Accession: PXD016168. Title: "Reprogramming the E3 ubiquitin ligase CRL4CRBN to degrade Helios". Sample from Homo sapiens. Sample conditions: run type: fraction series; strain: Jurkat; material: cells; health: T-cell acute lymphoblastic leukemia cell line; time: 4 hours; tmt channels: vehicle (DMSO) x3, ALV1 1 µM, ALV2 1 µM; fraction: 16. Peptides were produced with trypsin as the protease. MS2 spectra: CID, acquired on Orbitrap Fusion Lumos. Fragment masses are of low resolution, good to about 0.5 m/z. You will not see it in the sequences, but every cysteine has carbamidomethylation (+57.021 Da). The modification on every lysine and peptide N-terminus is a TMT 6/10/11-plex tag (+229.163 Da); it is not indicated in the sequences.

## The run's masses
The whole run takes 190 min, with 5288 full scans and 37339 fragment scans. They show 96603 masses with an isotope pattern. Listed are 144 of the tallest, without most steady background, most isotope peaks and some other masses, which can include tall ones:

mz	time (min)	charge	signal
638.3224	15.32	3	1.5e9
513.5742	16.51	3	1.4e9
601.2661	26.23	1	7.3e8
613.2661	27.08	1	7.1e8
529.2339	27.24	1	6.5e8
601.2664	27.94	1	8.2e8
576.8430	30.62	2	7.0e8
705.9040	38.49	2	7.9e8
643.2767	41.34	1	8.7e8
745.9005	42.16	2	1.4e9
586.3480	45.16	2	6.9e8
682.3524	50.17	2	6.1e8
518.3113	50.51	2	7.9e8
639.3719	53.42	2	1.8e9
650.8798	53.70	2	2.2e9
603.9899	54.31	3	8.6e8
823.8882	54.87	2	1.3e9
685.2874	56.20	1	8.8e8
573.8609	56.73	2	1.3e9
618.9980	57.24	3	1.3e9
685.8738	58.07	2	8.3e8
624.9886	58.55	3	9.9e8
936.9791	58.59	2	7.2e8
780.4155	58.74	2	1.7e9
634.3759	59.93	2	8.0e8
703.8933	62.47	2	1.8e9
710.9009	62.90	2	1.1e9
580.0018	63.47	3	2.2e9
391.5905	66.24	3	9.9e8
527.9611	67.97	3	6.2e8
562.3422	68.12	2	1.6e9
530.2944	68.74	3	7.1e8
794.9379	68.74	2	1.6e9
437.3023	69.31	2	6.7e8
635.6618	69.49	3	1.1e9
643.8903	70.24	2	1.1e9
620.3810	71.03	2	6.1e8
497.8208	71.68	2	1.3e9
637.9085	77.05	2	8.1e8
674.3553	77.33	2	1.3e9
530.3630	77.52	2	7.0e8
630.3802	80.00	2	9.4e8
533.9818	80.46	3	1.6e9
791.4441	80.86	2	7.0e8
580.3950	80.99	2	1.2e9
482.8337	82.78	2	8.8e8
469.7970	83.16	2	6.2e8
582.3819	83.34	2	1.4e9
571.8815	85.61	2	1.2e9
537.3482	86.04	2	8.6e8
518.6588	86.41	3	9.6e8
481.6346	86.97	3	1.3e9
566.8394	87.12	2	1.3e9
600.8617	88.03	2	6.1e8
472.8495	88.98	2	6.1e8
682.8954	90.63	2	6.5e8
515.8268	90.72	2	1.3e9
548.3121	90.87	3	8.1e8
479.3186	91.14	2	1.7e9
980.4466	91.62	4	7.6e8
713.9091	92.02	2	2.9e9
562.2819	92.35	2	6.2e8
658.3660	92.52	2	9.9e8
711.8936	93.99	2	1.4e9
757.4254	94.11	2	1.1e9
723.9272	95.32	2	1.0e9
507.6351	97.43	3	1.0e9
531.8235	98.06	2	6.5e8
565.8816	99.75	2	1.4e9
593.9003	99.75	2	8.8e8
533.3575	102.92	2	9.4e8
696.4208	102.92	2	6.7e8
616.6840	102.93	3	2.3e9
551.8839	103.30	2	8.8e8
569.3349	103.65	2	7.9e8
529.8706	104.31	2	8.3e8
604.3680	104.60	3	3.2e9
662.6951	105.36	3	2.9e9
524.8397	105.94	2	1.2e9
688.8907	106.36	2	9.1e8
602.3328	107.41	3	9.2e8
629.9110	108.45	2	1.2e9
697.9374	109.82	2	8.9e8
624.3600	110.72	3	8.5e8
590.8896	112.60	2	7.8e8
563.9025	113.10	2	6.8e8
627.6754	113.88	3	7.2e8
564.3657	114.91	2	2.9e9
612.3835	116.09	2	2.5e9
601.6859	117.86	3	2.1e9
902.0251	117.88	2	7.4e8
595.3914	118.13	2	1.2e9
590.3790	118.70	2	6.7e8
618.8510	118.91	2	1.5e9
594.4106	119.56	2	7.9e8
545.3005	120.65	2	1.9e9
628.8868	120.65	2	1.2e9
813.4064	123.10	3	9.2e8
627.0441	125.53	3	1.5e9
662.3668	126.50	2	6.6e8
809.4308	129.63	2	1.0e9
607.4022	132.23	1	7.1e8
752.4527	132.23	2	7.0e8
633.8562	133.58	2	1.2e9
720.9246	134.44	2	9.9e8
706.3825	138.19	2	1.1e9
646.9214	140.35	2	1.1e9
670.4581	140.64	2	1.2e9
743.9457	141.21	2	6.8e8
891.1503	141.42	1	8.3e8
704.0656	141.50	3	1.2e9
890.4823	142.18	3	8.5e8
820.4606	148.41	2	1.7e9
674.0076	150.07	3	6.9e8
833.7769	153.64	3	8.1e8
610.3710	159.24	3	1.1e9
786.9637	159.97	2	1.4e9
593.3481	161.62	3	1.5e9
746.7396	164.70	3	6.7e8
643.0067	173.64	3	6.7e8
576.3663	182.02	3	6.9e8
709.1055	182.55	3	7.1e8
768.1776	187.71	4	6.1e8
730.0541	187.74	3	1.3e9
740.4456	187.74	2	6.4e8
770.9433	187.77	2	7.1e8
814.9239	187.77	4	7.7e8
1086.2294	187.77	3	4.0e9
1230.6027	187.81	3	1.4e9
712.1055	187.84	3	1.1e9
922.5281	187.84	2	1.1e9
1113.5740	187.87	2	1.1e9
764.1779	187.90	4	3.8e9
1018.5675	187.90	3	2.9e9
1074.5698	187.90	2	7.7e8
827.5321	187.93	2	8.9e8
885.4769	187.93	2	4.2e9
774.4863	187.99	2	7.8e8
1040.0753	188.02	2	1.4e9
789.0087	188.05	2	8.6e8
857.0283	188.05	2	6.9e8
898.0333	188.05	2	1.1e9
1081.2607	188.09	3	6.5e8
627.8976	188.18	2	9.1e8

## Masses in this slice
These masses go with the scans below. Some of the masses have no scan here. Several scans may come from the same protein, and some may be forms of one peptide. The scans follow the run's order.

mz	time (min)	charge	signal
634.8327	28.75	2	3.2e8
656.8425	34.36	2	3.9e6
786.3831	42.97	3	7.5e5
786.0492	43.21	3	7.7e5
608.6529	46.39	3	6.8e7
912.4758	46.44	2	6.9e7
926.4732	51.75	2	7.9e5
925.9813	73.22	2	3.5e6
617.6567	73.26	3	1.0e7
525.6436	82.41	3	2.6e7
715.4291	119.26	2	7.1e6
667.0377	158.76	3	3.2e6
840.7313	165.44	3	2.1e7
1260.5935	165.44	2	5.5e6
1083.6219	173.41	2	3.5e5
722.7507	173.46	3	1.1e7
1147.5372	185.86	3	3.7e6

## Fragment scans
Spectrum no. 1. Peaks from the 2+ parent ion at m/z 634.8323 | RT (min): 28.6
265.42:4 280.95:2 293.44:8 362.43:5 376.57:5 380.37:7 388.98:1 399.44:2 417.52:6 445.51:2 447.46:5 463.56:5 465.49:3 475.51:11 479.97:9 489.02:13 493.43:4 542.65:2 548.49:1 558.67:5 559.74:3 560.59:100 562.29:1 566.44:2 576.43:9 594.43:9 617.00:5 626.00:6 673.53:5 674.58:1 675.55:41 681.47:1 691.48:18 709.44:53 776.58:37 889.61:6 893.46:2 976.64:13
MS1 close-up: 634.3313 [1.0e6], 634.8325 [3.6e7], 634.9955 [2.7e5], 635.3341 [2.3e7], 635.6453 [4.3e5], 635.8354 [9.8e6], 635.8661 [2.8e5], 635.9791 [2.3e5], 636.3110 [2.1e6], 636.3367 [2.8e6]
Matched peaks: -
ID: no reliable match

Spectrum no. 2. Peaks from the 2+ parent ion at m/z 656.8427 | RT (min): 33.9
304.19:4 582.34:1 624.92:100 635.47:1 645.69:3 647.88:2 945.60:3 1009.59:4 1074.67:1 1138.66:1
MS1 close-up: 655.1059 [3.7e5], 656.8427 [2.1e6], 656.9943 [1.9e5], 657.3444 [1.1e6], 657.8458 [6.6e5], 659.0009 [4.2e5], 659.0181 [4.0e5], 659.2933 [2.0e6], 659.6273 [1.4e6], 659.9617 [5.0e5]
Matched peaks:
y2 +ER	304.19
b6	1009.59
b7 +E	1138.66
ID: M(ox)QLYVEER, probable
Source protein: Mitotic spindle assembly checkpoint protein MAD2B (MAD2L2, Q9UI95)

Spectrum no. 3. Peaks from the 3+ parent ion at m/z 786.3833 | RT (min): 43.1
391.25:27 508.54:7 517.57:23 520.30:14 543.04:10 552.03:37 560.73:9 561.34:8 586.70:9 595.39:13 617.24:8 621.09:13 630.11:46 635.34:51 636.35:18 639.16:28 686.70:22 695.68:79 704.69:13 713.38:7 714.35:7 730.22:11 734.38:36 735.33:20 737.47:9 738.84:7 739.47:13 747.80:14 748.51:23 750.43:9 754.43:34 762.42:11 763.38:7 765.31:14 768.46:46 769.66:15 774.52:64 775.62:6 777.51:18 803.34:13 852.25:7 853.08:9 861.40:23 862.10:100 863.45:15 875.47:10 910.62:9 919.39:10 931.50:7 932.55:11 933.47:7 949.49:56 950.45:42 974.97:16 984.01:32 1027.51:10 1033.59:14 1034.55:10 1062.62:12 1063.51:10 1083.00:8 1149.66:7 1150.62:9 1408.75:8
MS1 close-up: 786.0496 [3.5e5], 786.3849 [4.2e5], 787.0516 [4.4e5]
Matched peaks:
y3 +SER	391.25
y4 +E	520.30
y5 +D	635.34
y6 +V	734.38
y8 +SQ	949.49
y9 +L	1062.62
y10 +S	1149.66
b5	774.52
b6 +T	875.47
b7 +G	932.55
b8 +T	1033.59
b12^2+	704.69
b13^2+ +S	747.80
b15^2+ +QV	861.40
y5-H2O	617.24
y8-H2O	931.50
b10-H2O^2+	595.39
b12-H2O^2+	695.68
b13-H2O^2+	738.84
y5 isotope	636.35
y6 isotope	735.33
b5 isotope	775.62
b7 isotope	933.47
y8 isotope	950.45
b8 isotope	1034.55
y9 isotope	1063.51
ID: ISSEQTGTSSSLSQVDESER picked at isotope +1, probable; alternatively ISSEQTGTSSSLSQ(deam)VDESER, unlikely
Source protein: Centrosomal protein of 295 kDa (CEP295, Q9C0D2)

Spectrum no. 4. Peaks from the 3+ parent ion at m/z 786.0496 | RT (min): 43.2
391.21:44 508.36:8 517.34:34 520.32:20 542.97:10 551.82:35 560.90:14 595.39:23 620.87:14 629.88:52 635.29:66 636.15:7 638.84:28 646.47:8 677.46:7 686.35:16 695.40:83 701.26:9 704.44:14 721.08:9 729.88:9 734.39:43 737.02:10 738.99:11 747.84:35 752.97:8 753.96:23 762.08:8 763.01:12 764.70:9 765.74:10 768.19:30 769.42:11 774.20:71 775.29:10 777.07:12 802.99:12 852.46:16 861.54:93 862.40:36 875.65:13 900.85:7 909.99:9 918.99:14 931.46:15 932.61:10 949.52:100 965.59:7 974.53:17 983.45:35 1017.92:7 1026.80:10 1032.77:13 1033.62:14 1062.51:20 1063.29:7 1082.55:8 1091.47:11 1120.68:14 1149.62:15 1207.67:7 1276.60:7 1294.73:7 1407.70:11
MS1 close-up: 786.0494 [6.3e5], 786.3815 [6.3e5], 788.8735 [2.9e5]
Matched peaks:
y3 +SER	391.21
y4 +E	520.32
y5 +D	635.29
y6 +V	734.39
y7 +Q	862.40
y8 +S	949.52
y9 +L	1062.51
y10 +S	1149.62
b3 +ISS	517.34
b4 +E	646.47
b8	1033.62
b9 +S	1120.68
b10 +S	1207.67
b11 +S	1294.73
b12 +L	1407.70
b13^2+ +S	747.84
b15^2+ +QV	861.54
b16^2+ +D	918.99
b17^2+ +E	983.45
b19^2+ +SE	1091.47
y8-H2O	931.46
b10-H2O^2+	595.39
b11-H2O	1276.60
b11-H2O^2+	638.84
b12-H2O^2+	695.40
b13-H2O^2+	738.99
b14-H2O^2+	802.99
b15-H2O^2+	852.46
b16-H2O^2+	909.99
b17-H2O^2+	974.53
b18-H2O^2+	1017.92
b19-H2O^2+	1082.55
y5 isotope	636.15
ID: ISSEQTGTSSSLSQVDESER, confident
Source protein: Centrosomal protein of 295 kDa (CEP295, Q9C0D2)

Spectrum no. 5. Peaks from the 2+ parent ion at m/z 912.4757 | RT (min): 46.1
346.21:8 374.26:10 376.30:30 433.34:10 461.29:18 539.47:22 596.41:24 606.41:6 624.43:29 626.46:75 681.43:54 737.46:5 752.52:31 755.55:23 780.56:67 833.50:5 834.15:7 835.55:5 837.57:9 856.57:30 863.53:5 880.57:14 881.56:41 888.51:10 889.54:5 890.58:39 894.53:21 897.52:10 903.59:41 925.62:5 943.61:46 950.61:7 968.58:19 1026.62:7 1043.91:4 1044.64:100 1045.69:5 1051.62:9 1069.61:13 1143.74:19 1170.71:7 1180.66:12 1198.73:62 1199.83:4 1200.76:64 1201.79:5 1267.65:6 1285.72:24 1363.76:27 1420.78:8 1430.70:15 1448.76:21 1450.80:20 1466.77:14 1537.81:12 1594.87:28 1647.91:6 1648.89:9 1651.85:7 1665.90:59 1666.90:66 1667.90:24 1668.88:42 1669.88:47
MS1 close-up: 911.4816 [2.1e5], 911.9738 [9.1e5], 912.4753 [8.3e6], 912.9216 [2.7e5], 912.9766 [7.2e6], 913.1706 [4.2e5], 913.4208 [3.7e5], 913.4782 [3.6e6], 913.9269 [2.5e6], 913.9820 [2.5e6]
Matched peaks:
y1 +K	376.30
y2 +Y	539.47
y3 +S	626.46
y4 +E	755.55
y5 +T	856.57
y6 +S	943.61
y7 +T	1044.64
y8 +V	1143.74
y9 +G	1200.76
y10 +Y	1363.76
y11 +S	1450.80
y12 +S	1537.81
b2 +GS	374.26
b3 +S	461.29
b4 +Y	624.43
b5 +G	681.43
b6 +V	780.56
b7 +T	881.56
b8 +S	968.58
b9 +T	1069.61
b10 +E	1198.73
b11 +S	1285.72
b12 +Y	1448.76
y4-H2O	737.46
y6-H2O	925.62
y7-H2O	1026.62
b4-H2O	606.41
b7-H2O	863.53
b8-H2O	950.61
b9-H2O	1051.62
b10-H2O	1180.66
b11-H2O	1267.65
b12-H2O	1430.70
a2	346.21
a3	433.34
a4	596.41
a10	1170.71
a12	1420.78
p-H2O^2+	903.59
y7 isotope	1045.69
b10 isotope	1199.83
y9 isotope	1201.79
ID: GSSYGVTSTESYK, confident
Source protein: RNA-binding protein 10 (RBM10, P98175)

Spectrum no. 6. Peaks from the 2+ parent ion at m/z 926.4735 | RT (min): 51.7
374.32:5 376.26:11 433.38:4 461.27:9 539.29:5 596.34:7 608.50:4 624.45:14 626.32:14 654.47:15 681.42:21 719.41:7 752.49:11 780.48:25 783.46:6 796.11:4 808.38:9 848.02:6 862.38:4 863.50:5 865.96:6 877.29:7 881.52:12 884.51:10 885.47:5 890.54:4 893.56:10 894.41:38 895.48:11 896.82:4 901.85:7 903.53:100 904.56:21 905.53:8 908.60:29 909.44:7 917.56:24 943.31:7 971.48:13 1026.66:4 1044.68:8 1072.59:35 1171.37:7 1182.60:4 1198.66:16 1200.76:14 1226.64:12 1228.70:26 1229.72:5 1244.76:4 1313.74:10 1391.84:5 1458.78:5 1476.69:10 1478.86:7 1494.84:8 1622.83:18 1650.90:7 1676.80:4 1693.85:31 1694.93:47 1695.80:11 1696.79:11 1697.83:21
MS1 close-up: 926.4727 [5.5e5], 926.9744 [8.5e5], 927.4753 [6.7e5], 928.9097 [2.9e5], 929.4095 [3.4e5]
Relative to scan 5, this peptide measures about 28.00 Da heavier. Shared peaks include that scan's b3, b4, b5, b6, b7, b10, y1 and y2. Moved by the same mass: that scan's b11 to 1313.74, b12 to 1476.69, y3 to 654.47, y4 to 783.46, y5 to 884.51.
Matched peaks:
y1 +K	376.26
y2 +Y	539.29
y3 +S(fo)	654.47
y4 +E	783.46
y5 +T	884.51
y6 +S	971.48
y7 +T	1072.59
y9 +GV	1228.70
y10 +Y	1391.84
y11 +S	1478.86
b2 +GS	374.32
b3 +S	461.27
b4 +Y	624.45
b5 +G	681.42
b6 +V	780.48
b7 +T	881.52
b10 +STE	1198.66
b11 +S(fo)	1313.74
b12 +Y	1476.69
b7-H2O	863.50
b12-H2O	1458.78
a3	433.38
a4	596.34
a6	752.49
p-H2O^2+	917.56
y5 isotope	885.47
y9 isotope	1229.72
ID: GSSYGVTSTES(fo)YK, possible; alternatively GSSYGVTST(fo)ESYK, unlikely
Source protein: RNA-binding protein 10 (RBM10, P98175)

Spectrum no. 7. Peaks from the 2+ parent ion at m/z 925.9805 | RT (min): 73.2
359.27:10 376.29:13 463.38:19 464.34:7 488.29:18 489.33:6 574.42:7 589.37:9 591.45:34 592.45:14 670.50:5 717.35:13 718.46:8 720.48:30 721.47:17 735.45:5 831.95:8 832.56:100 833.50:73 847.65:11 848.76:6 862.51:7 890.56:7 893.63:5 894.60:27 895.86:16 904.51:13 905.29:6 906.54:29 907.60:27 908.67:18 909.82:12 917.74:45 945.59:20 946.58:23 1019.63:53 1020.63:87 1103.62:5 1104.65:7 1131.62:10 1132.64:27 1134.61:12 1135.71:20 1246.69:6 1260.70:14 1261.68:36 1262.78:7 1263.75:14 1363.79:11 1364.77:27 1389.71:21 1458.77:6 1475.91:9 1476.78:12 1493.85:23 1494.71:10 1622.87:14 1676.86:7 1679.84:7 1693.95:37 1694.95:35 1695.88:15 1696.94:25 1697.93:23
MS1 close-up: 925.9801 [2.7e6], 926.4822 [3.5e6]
Matched peaks:
y1 +K	376.29
y2 +S	463.38
y3 +Q	591.45
y4 +E	720.48
y5 +W	906.54
y6 +L	1019.63
y7 +D	1134.61
y9 +TQ	1363.79
b1 +E	359.27
b2 +E	488.29
b3 +T	589.37
b4 +Q	717.35
b5 +D	832.56
b6 +L	945.59
b7 +W	1131.62
b8 +E	1260.70
y3-NH3	574.42
b10-NH3	1458.77
a7	1103.62
y2 isotope	464.34
b2 isotope	489.33
y3 isotope	592.45
y4 isotope	721.47
ID: EETQDLWEQSK, confident
Source protein: Nucleic acid dioxygenase ALKBH1 (ALKBH1, Q13686)

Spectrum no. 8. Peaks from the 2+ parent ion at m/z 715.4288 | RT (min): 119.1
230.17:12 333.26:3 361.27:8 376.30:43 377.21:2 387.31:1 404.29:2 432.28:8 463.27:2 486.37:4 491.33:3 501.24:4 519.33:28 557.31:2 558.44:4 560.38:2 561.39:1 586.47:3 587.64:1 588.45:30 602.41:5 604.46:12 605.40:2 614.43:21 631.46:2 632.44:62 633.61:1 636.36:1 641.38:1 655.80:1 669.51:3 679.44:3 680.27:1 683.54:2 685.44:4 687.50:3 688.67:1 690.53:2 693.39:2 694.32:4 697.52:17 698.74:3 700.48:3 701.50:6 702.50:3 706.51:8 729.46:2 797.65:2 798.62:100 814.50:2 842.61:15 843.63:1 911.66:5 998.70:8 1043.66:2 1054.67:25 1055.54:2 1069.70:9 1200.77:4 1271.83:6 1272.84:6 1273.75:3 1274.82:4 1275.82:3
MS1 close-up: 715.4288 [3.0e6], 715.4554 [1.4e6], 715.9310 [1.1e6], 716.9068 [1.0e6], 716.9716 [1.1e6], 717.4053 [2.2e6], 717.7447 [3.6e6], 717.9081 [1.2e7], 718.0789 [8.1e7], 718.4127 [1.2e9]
Matched peaks:
y1 +K	376.30
y3 +PD	588.45
y5 +PL	798.62
y7 +SI	998.70
y8 +A	1069.70
b1 +M	361.27
b2 +A	432.28
b3 +S	519.33
b4 +I	632.44
b5 +P	729.46
b6 +L	842.61
b8 +PD	1054.67
y4-H2O	683.54
b3-H2O	501.24
b4-H2O	614.43
a1	333.26
a2	404.29
a4	604.46
p-H2O^2+	706.51
y1 isotope	377.21
b4 isotope	633.61
b6 isotope	843.63
b8 isotope	1055.54
ID: MASIPLPDK, confident
Source protein: Purine nucleoside phosphorylase (PNP, P00491)

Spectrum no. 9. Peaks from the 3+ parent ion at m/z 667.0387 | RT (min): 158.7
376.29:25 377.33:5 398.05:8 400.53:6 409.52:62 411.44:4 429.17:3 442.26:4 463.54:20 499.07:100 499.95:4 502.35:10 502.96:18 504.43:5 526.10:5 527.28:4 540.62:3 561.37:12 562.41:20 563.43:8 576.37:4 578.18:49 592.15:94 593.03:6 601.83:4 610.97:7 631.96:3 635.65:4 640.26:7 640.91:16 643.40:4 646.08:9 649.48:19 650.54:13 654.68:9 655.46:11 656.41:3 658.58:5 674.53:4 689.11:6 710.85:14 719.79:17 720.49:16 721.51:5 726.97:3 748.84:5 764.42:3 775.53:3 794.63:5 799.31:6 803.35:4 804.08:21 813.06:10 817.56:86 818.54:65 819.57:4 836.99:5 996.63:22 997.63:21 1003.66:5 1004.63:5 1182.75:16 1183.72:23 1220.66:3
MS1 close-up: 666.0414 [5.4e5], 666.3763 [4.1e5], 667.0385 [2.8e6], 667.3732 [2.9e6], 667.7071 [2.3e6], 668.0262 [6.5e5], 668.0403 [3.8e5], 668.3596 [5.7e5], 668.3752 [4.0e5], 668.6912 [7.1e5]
Matched peaks:
y1 +K	376.29
y2 +W	562.41
y3 +S	649.48
y4 +A	720.49
y5 +P	817.56
y5^2+	409.52
y6 +W	1003.66
y6^2+	502.35
b5	794.63
b6^2+ +M	463.54
b7 +A	996.63
b7^2+	499.07
b8 +W	1182.75
b8^2+	592.15
b11^2+ +PAS	719.79
y1 isotope	377.33
y2 isotope	563.43
y4 isotope	721.51
ID: HNTVLMAWPASWK, confident
Source protein: Solute carrier family 12 member 7 (SLC12A7, Q9Y666)

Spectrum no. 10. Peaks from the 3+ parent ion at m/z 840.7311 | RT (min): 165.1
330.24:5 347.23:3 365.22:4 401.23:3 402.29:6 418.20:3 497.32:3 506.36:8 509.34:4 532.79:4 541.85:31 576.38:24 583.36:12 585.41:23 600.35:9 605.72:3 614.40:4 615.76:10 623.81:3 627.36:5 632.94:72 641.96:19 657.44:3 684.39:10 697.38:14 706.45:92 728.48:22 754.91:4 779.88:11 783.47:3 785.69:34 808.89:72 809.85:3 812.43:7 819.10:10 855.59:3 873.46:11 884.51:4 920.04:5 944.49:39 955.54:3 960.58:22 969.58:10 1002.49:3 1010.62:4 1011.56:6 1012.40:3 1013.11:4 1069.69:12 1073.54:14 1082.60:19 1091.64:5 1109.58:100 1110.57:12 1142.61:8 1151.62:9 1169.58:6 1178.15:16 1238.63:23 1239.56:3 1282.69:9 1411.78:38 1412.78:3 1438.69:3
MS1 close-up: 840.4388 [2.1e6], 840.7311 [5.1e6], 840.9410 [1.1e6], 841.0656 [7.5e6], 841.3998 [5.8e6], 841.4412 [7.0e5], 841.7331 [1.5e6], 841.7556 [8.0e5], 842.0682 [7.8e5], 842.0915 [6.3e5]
Matched peaks:
y3 +QAF	365.22
y5 +SM	583.36
y8 +DSV	884.51
y9 +A	955.54
y11 +PG	1109.58
y12 +E	1238.63
y14 +SL	1438.69
b2 +GD	402.29
b4 +PT	600.35
b5 +G	657.44
b6 +A	728.48
b9 +GPE	1011.56
b10 +A	1082.60
b10^2+	541.85
b11^2+ +S	585.41
b12 +L	1282.69
b12^2+	641.96
b13 +E	1411.78
b13^2+	706.45
b14^2+ +P	754.91
b15^2+ +G	783.47
b16^2+ +A	819.10
b18^2+ +DS	920.04
b19^2+ +V	969.58
b20^2+ +S	1013.11
b22^2+ +MQ	1142.61
b23^2+ +A	1178.15
y3-H2O	347.23
y11-H2O	1091.64
b11-H2O	1151.62
b12-H2O^2+	632.94
b13-H2O^2+	697.38
b19-H2O^2+	960.58
b21-H2O^2+	1069.69
y11 isotope	1110.57
y12 isotope	1239.56
b13 isotope	1412.78
ID: GDPTGAGPEASLEPGADSVSMQAF, confident
Source protein: RNA-binding protein 10 (RBM10, P98175)

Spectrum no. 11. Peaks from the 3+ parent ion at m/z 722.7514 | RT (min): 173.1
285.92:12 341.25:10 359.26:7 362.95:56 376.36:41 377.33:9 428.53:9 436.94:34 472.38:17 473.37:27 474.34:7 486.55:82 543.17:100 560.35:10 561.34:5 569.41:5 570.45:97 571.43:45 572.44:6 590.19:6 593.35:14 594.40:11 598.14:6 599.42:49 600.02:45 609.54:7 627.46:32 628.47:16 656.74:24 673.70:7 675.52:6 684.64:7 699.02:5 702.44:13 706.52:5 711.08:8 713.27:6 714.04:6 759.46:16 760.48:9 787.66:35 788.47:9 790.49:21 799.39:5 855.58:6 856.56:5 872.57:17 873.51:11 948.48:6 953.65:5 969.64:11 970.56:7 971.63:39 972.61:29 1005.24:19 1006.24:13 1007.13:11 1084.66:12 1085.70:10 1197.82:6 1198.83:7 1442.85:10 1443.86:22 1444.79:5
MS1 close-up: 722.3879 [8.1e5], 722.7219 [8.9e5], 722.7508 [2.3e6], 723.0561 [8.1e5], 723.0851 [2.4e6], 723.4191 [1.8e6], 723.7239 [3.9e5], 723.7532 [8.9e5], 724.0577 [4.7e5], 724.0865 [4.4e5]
Matched peaks:
y1 +K	376.36
y2 +P	473.37
y3 +P	570.45
y3^2+	285.92
y4 +G	627.46
y5^2+ +P	362.95
y6 +M	855.58
y6^2+	428.53
y7 +N	969.64
b3 +SQD	560.35
b5 +AQ	759.46
b6 +L	872.57
b6^2+	436.94
b7 +V	971.63
b7^2+	486.55
b8 +L	1084.66
b8^2+	543.17
b9 +L	1197.82
b9^2+	599.42
b10^2+ +N	656.74
b11 +M	1442.85
y1-NH3	359.26
y4-H2O	609.54
y5-H2O	706.52
b7-H2O	953.65
y1 isotope	377.33
y2 isotope	474.34
b3 isotope	561.34
y3 isotope	571.43
y4 isotope	628.47
b5 isotope	760.48
b6 isotope	873.51
y7 isotope	970.56
b7 isotope	972.61
ID: SQDAQLVLLNMPGPPK, confident
Source protein: Solute carrier family 12 member 7 (SLC12A7, Q9Y666)

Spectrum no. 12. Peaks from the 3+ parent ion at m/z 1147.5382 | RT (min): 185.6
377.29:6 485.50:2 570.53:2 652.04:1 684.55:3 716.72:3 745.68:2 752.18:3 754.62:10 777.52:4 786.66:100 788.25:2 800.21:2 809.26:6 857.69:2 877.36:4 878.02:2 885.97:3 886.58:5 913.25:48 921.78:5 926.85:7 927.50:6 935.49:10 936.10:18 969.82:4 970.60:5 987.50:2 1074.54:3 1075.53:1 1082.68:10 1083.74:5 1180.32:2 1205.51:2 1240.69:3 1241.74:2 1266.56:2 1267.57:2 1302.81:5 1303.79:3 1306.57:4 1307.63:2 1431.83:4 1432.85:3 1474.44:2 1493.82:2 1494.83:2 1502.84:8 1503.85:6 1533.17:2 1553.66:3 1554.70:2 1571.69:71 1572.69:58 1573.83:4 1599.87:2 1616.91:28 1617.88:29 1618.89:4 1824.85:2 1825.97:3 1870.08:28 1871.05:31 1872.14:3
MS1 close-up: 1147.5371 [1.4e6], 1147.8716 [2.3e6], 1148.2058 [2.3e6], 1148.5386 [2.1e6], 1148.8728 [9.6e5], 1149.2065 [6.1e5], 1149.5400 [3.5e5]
Matched peaks:
y10	1074.54
y11 +M	1205.51
y12 +T	1306.57
y15 +PPA	1571.69
y15^2+	786.66
y18 +PGV	1824.85
y18^2+	913.25
y23^2+	1180.32
b1 +F	377.29
b4 +PPL	684.55
b10	1082.68
b12 +GY	1302.81
b13 +E	1431.83
b14 +A	1502.84
b15 +N	1616.91
b17^2+ +PG	885.97
b18 +V	1870.08
b18^2+	935.49
y15-H2O	1553.66
y10 isotope	1075.53
b10 isotope	1083.74
b12 isotope	1303.79
y12 isotope	1307.63
b13 isotope	1432.85
b14 isotope	1503.85
y15 isotope	1572.69
b15 isotope	1617.88
b18 isotope	1871.05
ID: FPPLGGGGGIGYEANPGVPPATMSGSM(ox)MGSDMR, unlikely; alternatively FPPLGGGGGIGYEANPGVPPATMSGSMM(ox)GSDMR, unlikely; alternatively FPPLGGGGGIGYEANPGVPPATMSGSMMGSDM(ox)R, unlikely
Source protein: Splicing factor, proline- and glutamine-rich (SFPQ, P23246)

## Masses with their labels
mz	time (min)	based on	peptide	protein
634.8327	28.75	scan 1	unknown	-
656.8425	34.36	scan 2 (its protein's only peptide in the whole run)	M(ox)QLYVEER	MAD2L2 (rests on one peptide)
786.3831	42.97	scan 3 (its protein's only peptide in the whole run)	ISSEQTGTSSSLSQVDESER picked at isotope +1	CEP295 (rests on one peptide)
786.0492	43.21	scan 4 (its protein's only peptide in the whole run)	ISSEQTGTSSSLSQVDESER	CEP295 (rests on one peptide)
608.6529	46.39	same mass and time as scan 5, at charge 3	GSSYGVTSTESYK	RBM10
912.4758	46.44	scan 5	GSSYGVTSTESYK	RBM10
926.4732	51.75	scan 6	GSSYGVTSTES(fo)YK (site uncertain)	RBM10
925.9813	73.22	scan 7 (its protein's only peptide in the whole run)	EETQDLWEQSK	ALKBH1 (rests on one peptide)
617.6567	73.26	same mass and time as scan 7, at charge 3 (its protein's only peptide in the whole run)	EETQDLWEQSK	ALKBH1 (rests on one peptide)
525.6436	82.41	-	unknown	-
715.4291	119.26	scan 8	MASIPLPDK	PNP
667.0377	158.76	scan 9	HNTVLMAWPASWK	SLC12A7
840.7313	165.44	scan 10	GDPTGAGPEASLEPGADSVSMQAF	RBM10
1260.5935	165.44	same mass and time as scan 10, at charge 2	GDPTGAGPEASLEPGADSVSMQAF	RBM10
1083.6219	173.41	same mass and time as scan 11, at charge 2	SQDAQLVLLNMPGPPK	SLC12A7
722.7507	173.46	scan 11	SQDAQLVLLNMPGPPK	SLC12A7
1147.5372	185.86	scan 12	FPPLGGGGGIGYEANPGVPPATMSGSM(ox)MGSDMR (site uncertain)	SFPQ

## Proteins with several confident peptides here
- Scans 5, 6 and 10: 2 peptides of RNA-binding protein 10 (RBM10, P98175). These scans cover residues 473-496 and 903-915 of its 930 residues.
- Scans 9 and 11: 2 peptides of Solute carrier family 12 member 7 (SLC12A7, Q9Y666). These scans cover residues 788-800 and 1031-1046 of its 1083 residues.